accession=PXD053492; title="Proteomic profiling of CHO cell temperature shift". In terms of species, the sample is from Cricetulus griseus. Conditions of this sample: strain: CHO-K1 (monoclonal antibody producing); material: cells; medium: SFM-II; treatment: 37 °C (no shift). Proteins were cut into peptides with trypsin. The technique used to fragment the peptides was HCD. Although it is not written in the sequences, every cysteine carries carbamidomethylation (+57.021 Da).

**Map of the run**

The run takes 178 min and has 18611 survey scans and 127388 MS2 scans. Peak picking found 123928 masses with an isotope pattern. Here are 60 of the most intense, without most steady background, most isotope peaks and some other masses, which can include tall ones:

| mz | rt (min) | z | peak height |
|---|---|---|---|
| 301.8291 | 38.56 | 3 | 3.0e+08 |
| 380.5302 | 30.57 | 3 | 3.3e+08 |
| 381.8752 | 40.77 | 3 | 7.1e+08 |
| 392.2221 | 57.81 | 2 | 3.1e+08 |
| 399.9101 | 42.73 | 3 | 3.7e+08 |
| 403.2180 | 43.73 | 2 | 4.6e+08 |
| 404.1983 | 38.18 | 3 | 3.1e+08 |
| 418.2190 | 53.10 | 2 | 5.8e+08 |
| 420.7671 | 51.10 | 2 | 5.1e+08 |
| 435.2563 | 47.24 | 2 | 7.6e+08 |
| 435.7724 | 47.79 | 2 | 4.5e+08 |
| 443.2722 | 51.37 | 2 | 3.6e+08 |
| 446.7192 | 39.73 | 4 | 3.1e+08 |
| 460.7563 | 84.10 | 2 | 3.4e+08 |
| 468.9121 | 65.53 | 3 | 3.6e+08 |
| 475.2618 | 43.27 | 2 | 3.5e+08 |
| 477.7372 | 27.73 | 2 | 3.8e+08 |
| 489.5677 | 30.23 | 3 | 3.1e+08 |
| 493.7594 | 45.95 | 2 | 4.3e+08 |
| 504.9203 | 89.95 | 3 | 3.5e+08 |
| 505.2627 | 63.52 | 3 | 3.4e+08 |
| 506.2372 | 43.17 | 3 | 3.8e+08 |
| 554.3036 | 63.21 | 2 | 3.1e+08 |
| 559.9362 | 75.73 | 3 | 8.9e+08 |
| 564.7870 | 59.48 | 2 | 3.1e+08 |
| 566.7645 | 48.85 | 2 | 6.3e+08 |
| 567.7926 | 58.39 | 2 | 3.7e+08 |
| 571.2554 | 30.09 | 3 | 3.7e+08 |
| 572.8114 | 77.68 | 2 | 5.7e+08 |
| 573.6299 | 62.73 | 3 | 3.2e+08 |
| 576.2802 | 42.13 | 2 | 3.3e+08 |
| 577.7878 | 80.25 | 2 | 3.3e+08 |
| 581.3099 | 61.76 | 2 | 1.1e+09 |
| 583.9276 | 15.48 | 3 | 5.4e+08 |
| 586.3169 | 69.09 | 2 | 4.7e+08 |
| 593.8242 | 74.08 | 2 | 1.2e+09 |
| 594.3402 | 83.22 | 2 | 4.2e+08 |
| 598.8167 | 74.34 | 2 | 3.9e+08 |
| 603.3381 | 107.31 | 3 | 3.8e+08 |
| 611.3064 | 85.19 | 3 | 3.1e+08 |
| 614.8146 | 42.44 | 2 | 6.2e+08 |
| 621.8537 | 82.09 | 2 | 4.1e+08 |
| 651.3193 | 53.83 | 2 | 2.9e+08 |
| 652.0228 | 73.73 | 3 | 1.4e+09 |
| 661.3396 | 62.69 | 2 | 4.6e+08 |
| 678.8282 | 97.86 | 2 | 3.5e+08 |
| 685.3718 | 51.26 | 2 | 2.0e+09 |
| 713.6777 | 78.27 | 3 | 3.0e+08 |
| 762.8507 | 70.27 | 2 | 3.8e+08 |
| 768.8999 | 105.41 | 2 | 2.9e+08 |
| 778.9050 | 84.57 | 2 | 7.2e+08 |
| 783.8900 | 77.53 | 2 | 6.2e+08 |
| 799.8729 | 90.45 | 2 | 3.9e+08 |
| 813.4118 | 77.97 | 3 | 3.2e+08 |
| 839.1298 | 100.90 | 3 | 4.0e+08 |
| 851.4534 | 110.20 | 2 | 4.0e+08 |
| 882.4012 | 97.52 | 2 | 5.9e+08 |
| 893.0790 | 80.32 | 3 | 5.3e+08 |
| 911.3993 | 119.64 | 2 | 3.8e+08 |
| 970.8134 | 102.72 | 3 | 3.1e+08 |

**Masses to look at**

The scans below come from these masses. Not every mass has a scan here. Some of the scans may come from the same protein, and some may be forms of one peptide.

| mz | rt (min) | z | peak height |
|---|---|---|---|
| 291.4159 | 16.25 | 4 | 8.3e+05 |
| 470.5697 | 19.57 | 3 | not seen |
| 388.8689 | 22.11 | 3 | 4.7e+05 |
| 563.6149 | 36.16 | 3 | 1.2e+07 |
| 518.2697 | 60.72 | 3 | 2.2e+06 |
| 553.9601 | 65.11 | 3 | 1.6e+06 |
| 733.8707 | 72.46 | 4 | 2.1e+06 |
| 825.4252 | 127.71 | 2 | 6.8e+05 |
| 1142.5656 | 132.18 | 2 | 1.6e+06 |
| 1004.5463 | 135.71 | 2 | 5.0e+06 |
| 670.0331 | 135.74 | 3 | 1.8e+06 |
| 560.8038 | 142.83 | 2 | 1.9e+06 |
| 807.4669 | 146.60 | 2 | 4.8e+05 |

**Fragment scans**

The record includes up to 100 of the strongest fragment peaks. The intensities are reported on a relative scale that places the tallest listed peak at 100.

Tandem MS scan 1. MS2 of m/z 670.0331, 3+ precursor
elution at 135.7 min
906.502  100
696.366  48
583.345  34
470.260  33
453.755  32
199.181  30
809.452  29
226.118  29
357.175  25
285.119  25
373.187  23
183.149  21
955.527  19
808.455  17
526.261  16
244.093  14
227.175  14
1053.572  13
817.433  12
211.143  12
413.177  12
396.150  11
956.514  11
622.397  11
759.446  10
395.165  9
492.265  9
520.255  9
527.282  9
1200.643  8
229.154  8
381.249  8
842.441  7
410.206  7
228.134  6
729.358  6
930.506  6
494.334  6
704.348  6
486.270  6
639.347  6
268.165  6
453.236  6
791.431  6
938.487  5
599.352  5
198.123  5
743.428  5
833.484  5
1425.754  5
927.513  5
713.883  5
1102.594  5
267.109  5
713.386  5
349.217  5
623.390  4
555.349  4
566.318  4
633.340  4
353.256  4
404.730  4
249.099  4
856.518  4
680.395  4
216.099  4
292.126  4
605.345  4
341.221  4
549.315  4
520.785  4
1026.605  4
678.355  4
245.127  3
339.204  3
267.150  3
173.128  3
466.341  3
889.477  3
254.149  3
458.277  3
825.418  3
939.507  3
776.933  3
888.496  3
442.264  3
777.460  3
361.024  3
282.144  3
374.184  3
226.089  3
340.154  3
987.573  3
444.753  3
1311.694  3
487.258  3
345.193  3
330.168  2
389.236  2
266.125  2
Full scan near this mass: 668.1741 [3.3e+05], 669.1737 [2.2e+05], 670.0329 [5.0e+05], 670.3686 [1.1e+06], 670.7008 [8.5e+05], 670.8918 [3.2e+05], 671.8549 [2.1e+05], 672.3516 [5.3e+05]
Ion assignments:
mz,ion
183.149,internal LP-CO
198.123,internal PQ-CO
199.181,a(2)
211.143,internal LP
216.099,internal NE-CO
226.118,internal PQ
227.175,b(2)
228.134,internal IN
244.093,internal NE
245.127,internal FP
266.125,internal QH
267.109,y(2)-H2O
268.165,internal PLG
285.119,y(2)
339.204,internal LPQ
341.221,b(3)
357.175,internal INE
373.187,internal PQF
381.249,internal PLGL
395.165,y(3)-H2O
396.150,y(3)-NH3
413.177,y(3)
442.264,a(4)
444.753,y(8)-H2O^2+
453.236,b(4)-NH3
453.755,y(8)^2+
470.260,b(4)
486.270,internal LPQF
494.334,internal PLGLI
520.255,internal PQFF
526.261,y(4)
555.349,a(5)
566.318,b(5)-NH3
583.345,b(5)
639.347,y(5)
678.355,y(6)-H2O
680.395,b(6)
696.366,y(6)
713.386,y(12)^2+
713.883,y(12)^2+ isotope
791.431,b(7)-NH3
808.455,b(7)
809.452,y(7)
888.496,y(8)-H2O
889.477,y(8)-NH3
906.502,y(8)
938.487,b(8)-NH3
955.527,b(8)
1053.572,y(9)
1102.594,b(9)
1200.643,y(10)
1425.754,y(12)
Possible sequences:
1. IINELPQFFPLGLIQHE 0.99
Source protein: Replication protein A 14 kDa subunit (Rpa3, G3HJH9)

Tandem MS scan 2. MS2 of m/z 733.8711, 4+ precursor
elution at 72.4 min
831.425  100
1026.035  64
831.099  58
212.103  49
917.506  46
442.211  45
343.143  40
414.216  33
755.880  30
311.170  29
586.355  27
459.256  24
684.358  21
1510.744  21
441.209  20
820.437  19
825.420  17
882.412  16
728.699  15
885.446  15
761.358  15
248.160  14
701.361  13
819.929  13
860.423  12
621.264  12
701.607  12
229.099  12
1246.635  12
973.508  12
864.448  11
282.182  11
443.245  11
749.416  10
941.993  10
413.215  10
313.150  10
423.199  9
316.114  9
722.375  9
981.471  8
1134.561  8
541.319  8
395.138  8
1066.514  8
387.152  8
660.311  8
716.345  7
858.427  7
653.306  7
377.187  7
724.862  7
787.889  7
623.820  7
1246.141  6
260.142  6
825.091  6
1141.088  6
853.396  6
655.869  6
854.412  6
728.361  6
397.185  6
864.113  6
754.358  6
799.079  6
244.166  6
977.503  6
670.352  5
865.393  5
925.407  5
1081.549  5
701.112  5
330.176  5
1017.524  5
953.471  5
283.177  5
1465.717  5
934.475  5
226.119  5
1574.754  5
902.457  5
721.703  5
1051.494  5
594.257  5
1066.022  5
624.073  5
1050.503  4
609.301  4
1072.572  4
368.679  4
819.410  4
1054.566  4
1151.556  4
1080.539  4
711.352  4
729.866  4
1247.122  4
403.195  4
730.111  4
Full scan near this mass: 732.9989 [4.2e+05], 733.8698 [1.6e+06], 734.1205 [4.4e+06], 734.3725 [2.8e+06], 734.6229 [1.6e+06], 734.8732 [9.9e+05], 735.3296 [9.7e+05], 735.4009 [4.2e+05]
Ion assignments:
mz,ion
212.103,internal PN
226.119,internal QP
229.099,b(2)
248.160,y(2)
260.142,internal MK
282.182,internal PAI
311.170,internal PNV
313.150,internal PNT
343.143,b(3)
414.216,a(4)
441.209,internal PNTQ
442.211,b(4)
459.256,y(8)^2+
541.319,internal PAIMK
586.355,y(5)
609.301,internal PNTQPA
653.306,b(6)
670.352,internal PAYPQI
684.358,y(18)^3+
701.112,y(25)^4+
701.361,y(25)^4+ isotope
701.607,y(25)^4+ 2nd isotope
728.699,b(20)^3+
749.416,y(6)
754.358,b(7)
755.880,y(13)^2+
819.929,y(14)^2+
820.437,y(14)^2+ isotope
831.099,y(22)^3+
831.425,y(22)^3+ isotope
854.412,a(8)
864.113,y(23)^3+
864.448,y(23)^3+ isotope
865.393,b(8)-NH3
882.412,b(8)
885.446,y(15)^2+
917.506,y(8)
934.475,y(25)^3+
941.993,y(16)^2+
977.503,y(17)^2+
1017.524,y(18)-NH3^2+
1026.035,y(18)^2+
1050.503,b(10)
1054.566,y(9)
1081.549,y(19)-NH3^2+
1246.141,y(22)^2+
1246.635,y(22)^2+ isotope
1510.744,y(13)
Possible sequences:
1. MPNVPNTQPAIMKPTEEHPAYPQITK 0.99
Source protein: Secretory carrier-associated membrane protein (A0A8C2LK13)

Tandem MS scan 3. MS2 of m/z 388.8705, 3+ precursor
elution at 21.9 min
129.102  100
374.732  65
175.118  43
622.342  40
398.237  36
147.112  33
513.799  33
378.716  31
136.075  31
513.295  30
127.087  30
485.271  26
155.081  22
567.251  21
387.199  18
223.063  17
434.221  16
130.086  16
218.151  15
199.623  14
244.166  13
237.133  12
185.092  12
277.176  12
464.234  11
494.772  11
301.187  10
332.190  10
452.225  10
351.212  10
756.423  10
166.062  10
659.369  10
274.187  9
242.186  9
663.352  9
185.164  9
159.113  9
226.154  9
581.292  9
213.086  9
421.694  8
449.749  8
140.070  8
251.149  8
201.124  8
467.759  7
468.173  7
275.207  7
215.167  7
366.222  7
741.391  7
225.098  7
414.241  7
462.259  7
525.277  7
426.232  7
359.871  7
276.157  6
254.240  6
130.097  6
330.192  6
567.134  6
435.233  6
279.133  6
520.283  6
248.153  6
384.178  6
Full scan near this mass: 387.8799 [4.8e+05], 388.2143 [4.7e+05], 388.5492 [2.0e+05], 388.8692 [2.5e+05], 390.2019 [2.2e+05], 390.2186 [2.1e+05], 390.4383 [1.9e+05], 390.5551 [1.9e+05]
Ion assignments:
mz,ion
129.102,y(1)-H2O
130.086,y(1)-NH3
147.112,y(1)
199.623,y(4)^2+
226.154,y(2)-H2O
237.133,b(2)
244.166,y(2)
301.187,y(3)
398.237,y(4)
452.225,b(4)
485.271,y(5)
567.251,b(5)
Possible sequences:
1. VHSQDLSPGPK 0.99
Source protein: Ras and Rab interactor 2 isoform X1 (Rin2, A0A9J7G8E0)

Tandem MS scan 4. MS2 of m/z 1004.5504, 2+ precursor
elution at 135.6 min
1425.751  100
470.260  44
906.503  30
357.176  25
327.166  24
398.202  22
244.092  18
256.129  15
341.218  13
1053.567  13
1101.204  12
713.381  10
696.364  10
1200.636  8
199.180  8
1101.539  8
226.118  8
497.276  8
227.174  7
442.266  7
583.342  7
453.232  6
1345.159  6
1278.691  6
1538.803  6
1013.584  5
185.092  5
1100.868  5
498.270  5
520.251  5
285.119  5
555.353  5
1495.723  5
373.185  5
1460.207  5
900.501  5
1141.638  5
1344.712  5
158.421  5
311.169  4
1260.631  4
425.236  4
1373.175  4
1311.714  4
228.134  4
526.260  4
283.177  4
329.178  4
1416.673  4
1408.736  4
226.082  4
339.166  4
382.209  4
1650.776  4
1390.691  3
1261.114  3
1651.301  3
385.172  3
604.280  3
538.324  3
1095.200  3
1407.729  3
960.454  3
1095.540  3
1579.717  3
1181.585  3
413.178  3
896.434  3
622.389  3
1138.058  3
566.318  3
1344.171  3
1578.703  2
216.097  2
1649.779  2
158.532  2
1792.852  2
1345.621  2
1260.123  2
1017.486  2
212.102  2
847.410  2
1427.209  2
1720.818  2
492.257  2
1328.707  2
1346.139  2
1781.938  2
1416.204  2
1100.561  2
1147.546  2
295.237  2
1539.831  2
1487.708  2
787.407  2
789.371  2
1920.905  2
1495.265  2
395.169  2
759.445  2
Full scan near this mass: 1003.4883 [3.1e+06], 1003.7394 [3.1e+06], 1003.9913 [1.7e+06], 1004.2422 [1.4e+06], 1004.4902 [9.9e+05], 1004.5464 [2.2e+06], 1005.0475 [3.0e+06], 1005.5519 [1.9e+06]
Same neutral mass as scan 1, at another charge and at about the same time. The peaks in common include that scan's y(3), y(4), y(6), y(8), y(9), y(10), y(12) and y(12)^2+.
Ion assignments:
mz,ion
199.180,a(2)
216.097,internal NE-CO
226.082,internal NE-H2O
226.118,internal PQ
227.174,b(2)
228.134,internal IN
244.092,internal NE
285.119,y(2)
339.166,internal INE-H2O
341.218,b(3)
357.176,internal INE
373.185,internal PQF
395.169,y(3)-H2O
413.178,y(3)
442.266,a(4)
453.232,b(4)-NH3
470.260,b(4)
520.251,internal PQFF
526.260,y(4)
566.318,b(5)-NH3
583.342,b(5)
622.389,internal PLGLIQ
696.364,y(6)
713.381,y(12)^2+
906.503,y(8)
1053.567,y(9)
1200.636,y(10)
1328.707,y(11)
1407.729,y(12)-H2O
1408.736,y(12)-NH3
1425.751,y(12)
1781.938,y(15)
Possible sequences:
1. IINELPQFFPLGLIQHE 0.99
Source protein: Replication protein A 14 kDa subunit (Rpa3, G3HJH9)

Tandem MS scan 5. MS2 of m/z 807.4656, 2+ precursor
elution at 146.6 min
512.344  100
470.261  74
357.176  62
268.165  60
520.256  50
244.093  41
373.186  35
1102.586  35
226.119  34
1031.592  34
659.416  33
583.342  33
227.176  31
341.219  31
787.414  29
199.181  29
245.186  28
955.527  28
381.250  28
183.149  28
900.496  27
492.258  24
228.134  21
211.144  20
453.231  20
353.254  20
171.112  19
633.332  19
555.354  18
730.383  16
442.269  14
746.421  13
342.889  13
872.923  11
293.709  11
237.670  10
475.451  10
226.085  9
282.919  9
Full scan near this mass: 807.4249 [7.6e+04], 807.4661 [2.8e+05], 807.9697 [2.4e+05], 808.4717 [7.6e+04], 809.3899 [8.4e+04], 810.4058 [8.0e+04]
Compared with scan 1, the neutral mass is about 394.16 Da lighter. Shared peaks include that scan's b(2), b(3), b(4), b(5), b(8) and b(9). Moved by the same mass: that scan's y(5) to 245.186 (y(2) here), y(8) to 512.344 (y(5) here), y(9) to 659.416 (y(6) here), y(12) to 1031.592 (y(9) here).
Ion assignments:
mz,ion
171.112,internal LG
183.149,internal LP-CO
199.181,a(2)
211.144,internal LP
226.119,internal PQ
227.176,b(2)
228.134,internal IN
244.093,internal NE
245.186,y(2)
268.165,internal PLG
341.219,b(3)
357.176,internal INE
373.186,internal PQF
381.250,internal PLGL
442.269,a(4)
453.231,b(4)-NH3
470.261,b(4)
512.344,y(5)
520.256,internal PQFF
555.354,a(5)
583.342,b(5)
659.416,y(6)
955.527,b(8)
1031.592,y(9)
1102.586,b(9)
Possible sequences:
1. IINELPQFFPLGLI 0.99
Source protein: Replication protein A 14 kDa subunit (Rpa3, G3HJH9)

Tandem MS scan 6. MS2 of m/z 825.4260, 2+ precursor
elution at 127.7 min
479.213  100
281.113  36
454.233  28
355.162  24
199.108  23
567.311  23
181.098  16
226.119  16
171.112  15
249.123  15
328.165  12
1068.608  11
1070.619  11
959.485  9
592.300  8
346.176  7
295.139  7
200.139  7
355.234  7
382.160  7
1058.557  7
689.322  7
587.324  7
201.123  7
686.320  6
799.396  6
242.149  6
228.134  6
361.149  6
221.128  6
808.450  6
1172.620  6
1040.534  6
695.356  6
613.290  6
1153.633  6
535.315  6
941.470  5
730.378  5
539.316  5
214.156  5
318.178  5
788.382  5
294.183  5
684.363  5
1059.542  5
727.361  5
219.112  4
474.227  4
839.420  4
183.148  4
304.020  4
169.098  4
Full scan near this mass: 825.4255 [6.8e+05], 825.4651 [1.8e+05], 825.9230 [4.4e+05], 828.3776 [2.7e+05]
Ion assignments: no ion series assigned
Possible sequences: no confident match

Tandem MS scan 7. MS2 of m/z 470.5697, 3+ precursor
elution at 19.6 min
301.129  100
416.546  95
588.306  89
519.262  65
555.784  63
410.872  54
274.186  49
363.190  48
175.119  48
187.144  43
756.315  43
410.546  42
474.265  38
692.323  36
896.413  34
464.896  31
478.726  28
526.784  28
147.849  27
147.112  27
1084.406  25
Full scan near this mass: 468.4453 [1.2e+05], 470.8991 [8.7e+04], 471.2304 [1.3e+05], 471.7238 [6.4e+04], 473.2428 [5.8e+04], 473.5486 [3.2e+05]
Ion assignments: no ion series assigned
Possible sequences: unidentified

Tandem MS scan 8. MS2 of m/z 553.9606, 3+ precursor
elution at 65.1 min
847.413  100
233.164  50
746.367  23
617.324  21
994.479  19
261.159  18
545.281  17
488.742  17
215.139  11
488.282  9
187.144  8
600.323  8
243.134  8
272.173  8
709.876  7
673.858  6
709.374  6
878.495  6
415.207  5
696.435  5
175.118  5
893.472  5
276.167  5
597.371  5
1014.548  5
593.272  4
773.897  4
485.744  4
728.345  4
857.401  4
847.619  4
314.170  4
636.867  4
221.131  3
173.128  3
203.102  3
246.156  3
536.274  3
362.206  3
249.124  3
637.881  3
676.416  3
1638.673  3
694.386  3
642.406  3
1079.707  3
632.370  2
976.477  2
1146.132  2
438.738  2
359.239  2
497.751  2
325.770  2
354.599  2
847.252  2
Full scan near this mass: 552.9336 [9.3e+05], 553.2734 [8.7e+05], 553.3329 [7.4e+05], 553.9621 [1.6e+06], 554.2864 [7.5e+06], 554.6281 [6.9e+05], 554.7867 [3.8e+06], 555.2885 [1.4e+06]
Ion assignments:
mz,ion
175.118,y(1)
215.139,a(2)
243.134,b(2)
272.173,y(2)
314.170,b(3)
600.323,y(11)^2+
642.406,y(5)
673.858,y(12)^2+
709.374,y(13)^2+
709.876,y(13)^2+ isotope
773.897,y(14)^2+
1014.548,y(9)
Possible sequences:
1. LEAFGQGESVLKEPR 0.90
Source protein: Protein misato homolog 1 (Msto1, A0A9J7F651)
Likely interfering peptide: LFTEEELAR, 2+, precursor 554.29. Ions: y(2) 246.156, b(2) 261.159, y(3) 359.239, b(3) 362.206, y(4) 488.282, y(5) 617.324, y(6) 746.367, y(7) 847.413, y(8) 994.479

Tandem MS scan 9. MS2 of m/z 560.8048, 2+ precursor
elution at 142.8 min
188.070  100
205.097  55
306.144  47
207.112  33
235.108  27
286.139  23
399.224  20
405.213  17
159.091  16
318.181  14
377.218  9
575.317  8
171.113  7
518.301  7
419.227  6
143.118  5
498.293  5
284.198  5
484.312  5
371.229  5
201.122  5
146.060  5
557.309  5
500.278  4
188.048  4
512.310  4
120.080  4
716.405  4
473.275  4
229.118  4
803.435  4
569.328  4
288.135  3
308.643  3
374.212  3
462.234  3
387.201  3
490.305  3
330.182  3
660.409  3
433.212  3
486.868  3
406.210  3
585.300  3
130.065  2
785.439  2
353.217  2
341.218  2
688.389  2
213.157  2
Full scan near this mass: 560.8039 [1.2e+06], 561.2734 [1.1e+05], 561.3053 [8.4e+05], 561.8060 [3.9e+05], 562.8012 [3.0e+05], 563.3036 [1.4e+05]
Ion assignments:
mz,ion
120.080,immonium F
143.118,a(2)
159.091,immonium W
171.113,b(2)
205.097,y(1)
286.139,b(3)
318.181,y(2)
371.229,internal GLSI
405.213,a(4)
433.212,b(4)
500.278,y(4)-H2O
518.301,y(4)
585.300,b(6)-H2O
688.389,y(6)
803.435,b(8)
Possible sequences:
1. AVDFGLSILW 0.80
2. AVDFGLISLW 0.20
The peaks leave doubt about the order of one residue pair.
Source protein: Secretory carrier-associated membrane protein (A0A8C2LK13), if the peptide is right

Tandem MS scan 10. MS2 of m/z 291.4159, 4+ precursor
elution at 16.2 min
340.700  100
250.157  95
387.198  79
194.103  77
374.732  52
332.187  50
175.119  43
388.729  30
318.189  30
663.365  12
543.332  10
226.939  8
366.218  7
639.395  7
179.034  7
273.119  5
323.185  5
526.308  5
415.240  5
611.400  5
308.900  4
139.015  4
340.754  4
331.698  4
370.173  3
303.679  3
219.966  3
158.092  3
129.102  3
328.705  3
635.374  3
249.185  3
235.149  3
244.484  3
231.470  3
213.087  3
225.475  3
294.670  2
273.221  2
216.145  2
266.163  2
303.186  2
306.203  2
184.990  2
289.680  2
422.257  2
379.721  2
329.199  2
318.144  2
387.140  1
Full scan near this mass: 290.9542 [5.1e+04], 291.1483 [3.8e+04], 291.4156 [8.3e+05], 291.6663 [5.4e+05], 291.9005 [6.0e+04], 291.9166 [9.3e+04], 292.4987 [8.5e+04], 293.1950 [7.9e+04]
Ion assignments:
mz,ion
323.185,y(5)-H2O^2+
332.187,y(5)^2+
379.721,y(6)-H2O^2+
388.729,y(6)^2+
526.308,y(4)
663.365,y(5)
Possible sequences:
1. LWSLHEHIK 0.80
2. other 0.20
Source protein: Zinc finger protein 652 (Znf652, G3HJP5), if the peptide is right

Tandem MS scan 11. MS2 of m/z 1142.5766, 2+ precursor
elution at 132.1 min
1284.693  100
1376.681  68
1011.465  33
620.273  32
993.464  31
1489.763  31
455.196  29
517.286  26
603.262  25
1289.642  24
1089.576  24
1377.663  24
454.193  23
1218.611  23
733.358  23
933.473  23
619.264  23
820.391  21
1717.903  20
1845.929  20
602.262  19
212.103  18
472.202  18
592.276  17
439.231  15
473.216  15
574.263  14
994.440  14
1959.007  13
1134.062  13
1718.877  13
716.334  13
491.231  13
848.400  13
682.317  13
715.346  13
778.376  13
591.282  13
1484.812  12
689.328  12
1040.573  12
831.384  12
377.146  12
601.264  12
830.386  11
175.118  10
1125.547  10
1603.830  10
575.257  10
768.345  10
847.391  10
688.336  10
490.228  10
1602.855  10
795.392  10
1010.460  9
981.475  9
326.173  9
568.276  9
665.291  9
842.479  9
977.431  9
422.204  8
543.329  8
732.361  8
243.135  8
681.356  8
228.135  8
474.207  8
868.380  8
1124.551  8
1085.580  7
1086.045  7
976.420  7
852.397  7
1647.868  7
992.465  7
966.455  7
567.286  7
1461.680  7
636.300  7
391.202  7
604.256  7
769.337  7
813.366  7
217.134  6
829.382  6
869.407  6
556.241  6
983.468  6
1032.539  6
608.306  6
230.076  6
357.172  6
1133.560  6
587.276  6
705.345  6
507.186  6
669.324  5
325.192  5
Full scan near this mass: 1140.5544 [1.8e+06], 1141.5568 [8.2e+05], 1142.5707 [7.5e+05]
Ion assignments:
mz,ion
175.118,y(1)
212.103,b(2)
422.204,b(4)-NH3
439.231,b(4)
517.286,y(4)
567.286,b(5)
665.291,b(6)-NH3
681.356,internal PNLQDL
682.317,b(6)
715.346,y(6)-H2O
716.334,y(6)-NH3
733.358,y(6)
778.376,b(7)-NH3
795.392,b(7)
820.391,y(7)
933.473,y(8)
1032.539,y(9)
1089.576,y(10)
1133.560,parent-H2O^2+
1134.062,parent-NH3^2+
1218.611,y(11)
1289.642,y(12)
1376.681,y(13)
1489.763,y(14)
1602.855,y(15)
1717.903,y(16)
1845.929,y(17)
1959.007,y(18)
Possible sequences:
1. NPNLQDLLSAEGVLSTDGVWR 0.99
Source protein: Protein misato homolog 1 (Msto1, A0A9J7F651)

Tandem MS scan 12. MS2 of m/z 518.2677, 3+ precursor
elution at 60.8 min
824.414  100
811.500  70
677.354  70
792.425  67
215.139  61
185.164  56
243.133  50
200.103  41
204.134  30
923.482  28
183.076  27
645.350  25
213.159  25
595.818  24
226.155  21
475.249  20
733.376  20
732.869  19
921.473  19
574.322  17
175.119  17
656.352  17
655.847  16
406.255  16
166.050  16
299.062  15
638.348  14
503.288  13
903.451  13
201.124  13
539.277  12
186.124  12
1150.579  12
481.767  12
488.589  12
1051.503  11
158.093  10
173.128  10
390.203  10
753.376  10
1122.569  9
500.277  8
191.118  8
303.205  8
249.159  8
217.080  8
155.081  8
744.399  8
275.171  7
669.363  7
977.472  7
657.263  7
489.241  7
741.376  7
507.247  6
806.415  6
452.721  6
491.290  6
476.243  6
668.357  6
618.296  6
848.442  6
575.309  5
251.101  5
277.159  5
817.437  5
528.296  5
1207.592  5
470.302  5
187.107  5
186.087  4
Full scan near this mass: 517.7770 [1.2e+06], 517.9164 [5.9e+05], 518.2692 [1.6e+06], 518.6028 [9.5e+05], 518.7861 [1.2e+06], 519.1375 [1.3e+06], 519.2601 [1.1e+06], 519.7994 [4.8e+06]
Ion assignments:
mz,ion
183.076,b(2)-NH3
186.124,y(2)-H2O
187.107,y(2)-NH3
200.103,b(2)
204.134,y(2)
303.205,y(3)
476.243,b(4)
481.767,y(8)^2+
539.277,y(9)^2+
595.818,y(10)^2+
668.357,y(11)-H2O^2+
677.354,y(11)^2+
732.869,y(12)-NH3^2+
733.376,y(12)-NH3^2+ isotope
741.376,y(12)^2+
806.415,y(7)
Possible sequences:
1. AQYIDRPVCFVGK 0.99
Source protein: Replication protein A 14 kDa subunit (Rpa3, G3HJH9)

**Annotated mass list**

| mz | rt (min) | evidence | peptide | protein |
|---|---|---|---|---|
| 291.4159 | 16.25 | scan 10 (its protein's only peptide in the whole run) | LWSLHEHIK (uncertain) | Znf652, if the peptide is right (rests on one peptide) |
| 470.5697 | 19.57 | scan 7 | unknown | - |
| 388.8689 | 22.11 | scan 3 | VHSQDLSPGPK | Rin2 |
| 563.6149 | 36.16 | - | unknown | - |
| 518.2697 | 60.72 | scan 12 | AQYIDRPVCFVGK | Rpa3 |
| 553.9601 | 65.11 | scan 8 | LEAFGQGESVLKEPR | Msto1 |
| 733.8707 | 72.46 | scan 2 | MPNVPNTQPAIMKPTEEHPAYPQITK | Secretory carrier-associated membrane protein (A0A8C2LK13) |
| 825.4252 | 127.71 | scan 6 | unknown | - |
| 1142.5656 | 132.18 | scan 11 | NPNLQDLLSAEGVLSTDGVWR | Msto1 |
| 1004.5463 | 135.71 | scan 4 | IINELPQFFPLGLIQHE | Rpa3 |
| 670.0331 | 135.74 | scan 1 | IINELPQFFPLGLIQHE | Rpa3 |
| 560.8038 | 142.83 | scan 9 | AVDFGLSILW (uncertain) | Secretory carrier-associated membrane protein (A0A8C2LK13), if the peptide is right |
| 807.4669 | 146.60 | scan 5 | IINELPQFFPLGLI | Rpa3 |

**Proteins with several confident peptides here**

- Scans 1, 4, 5 and 12: 3 peptides of Replication protein A 14 kDa subunit (Rpa3, G3HJH9). These scans cover residues 18-30 and 105-121 of its 121 residues.
- Scans 8 and 11: 2 peptides of Protein misato homolog 1 (Msto1, A0A9J7F651). These scans cover residues 134-154 and 197-211 of its 575 residues.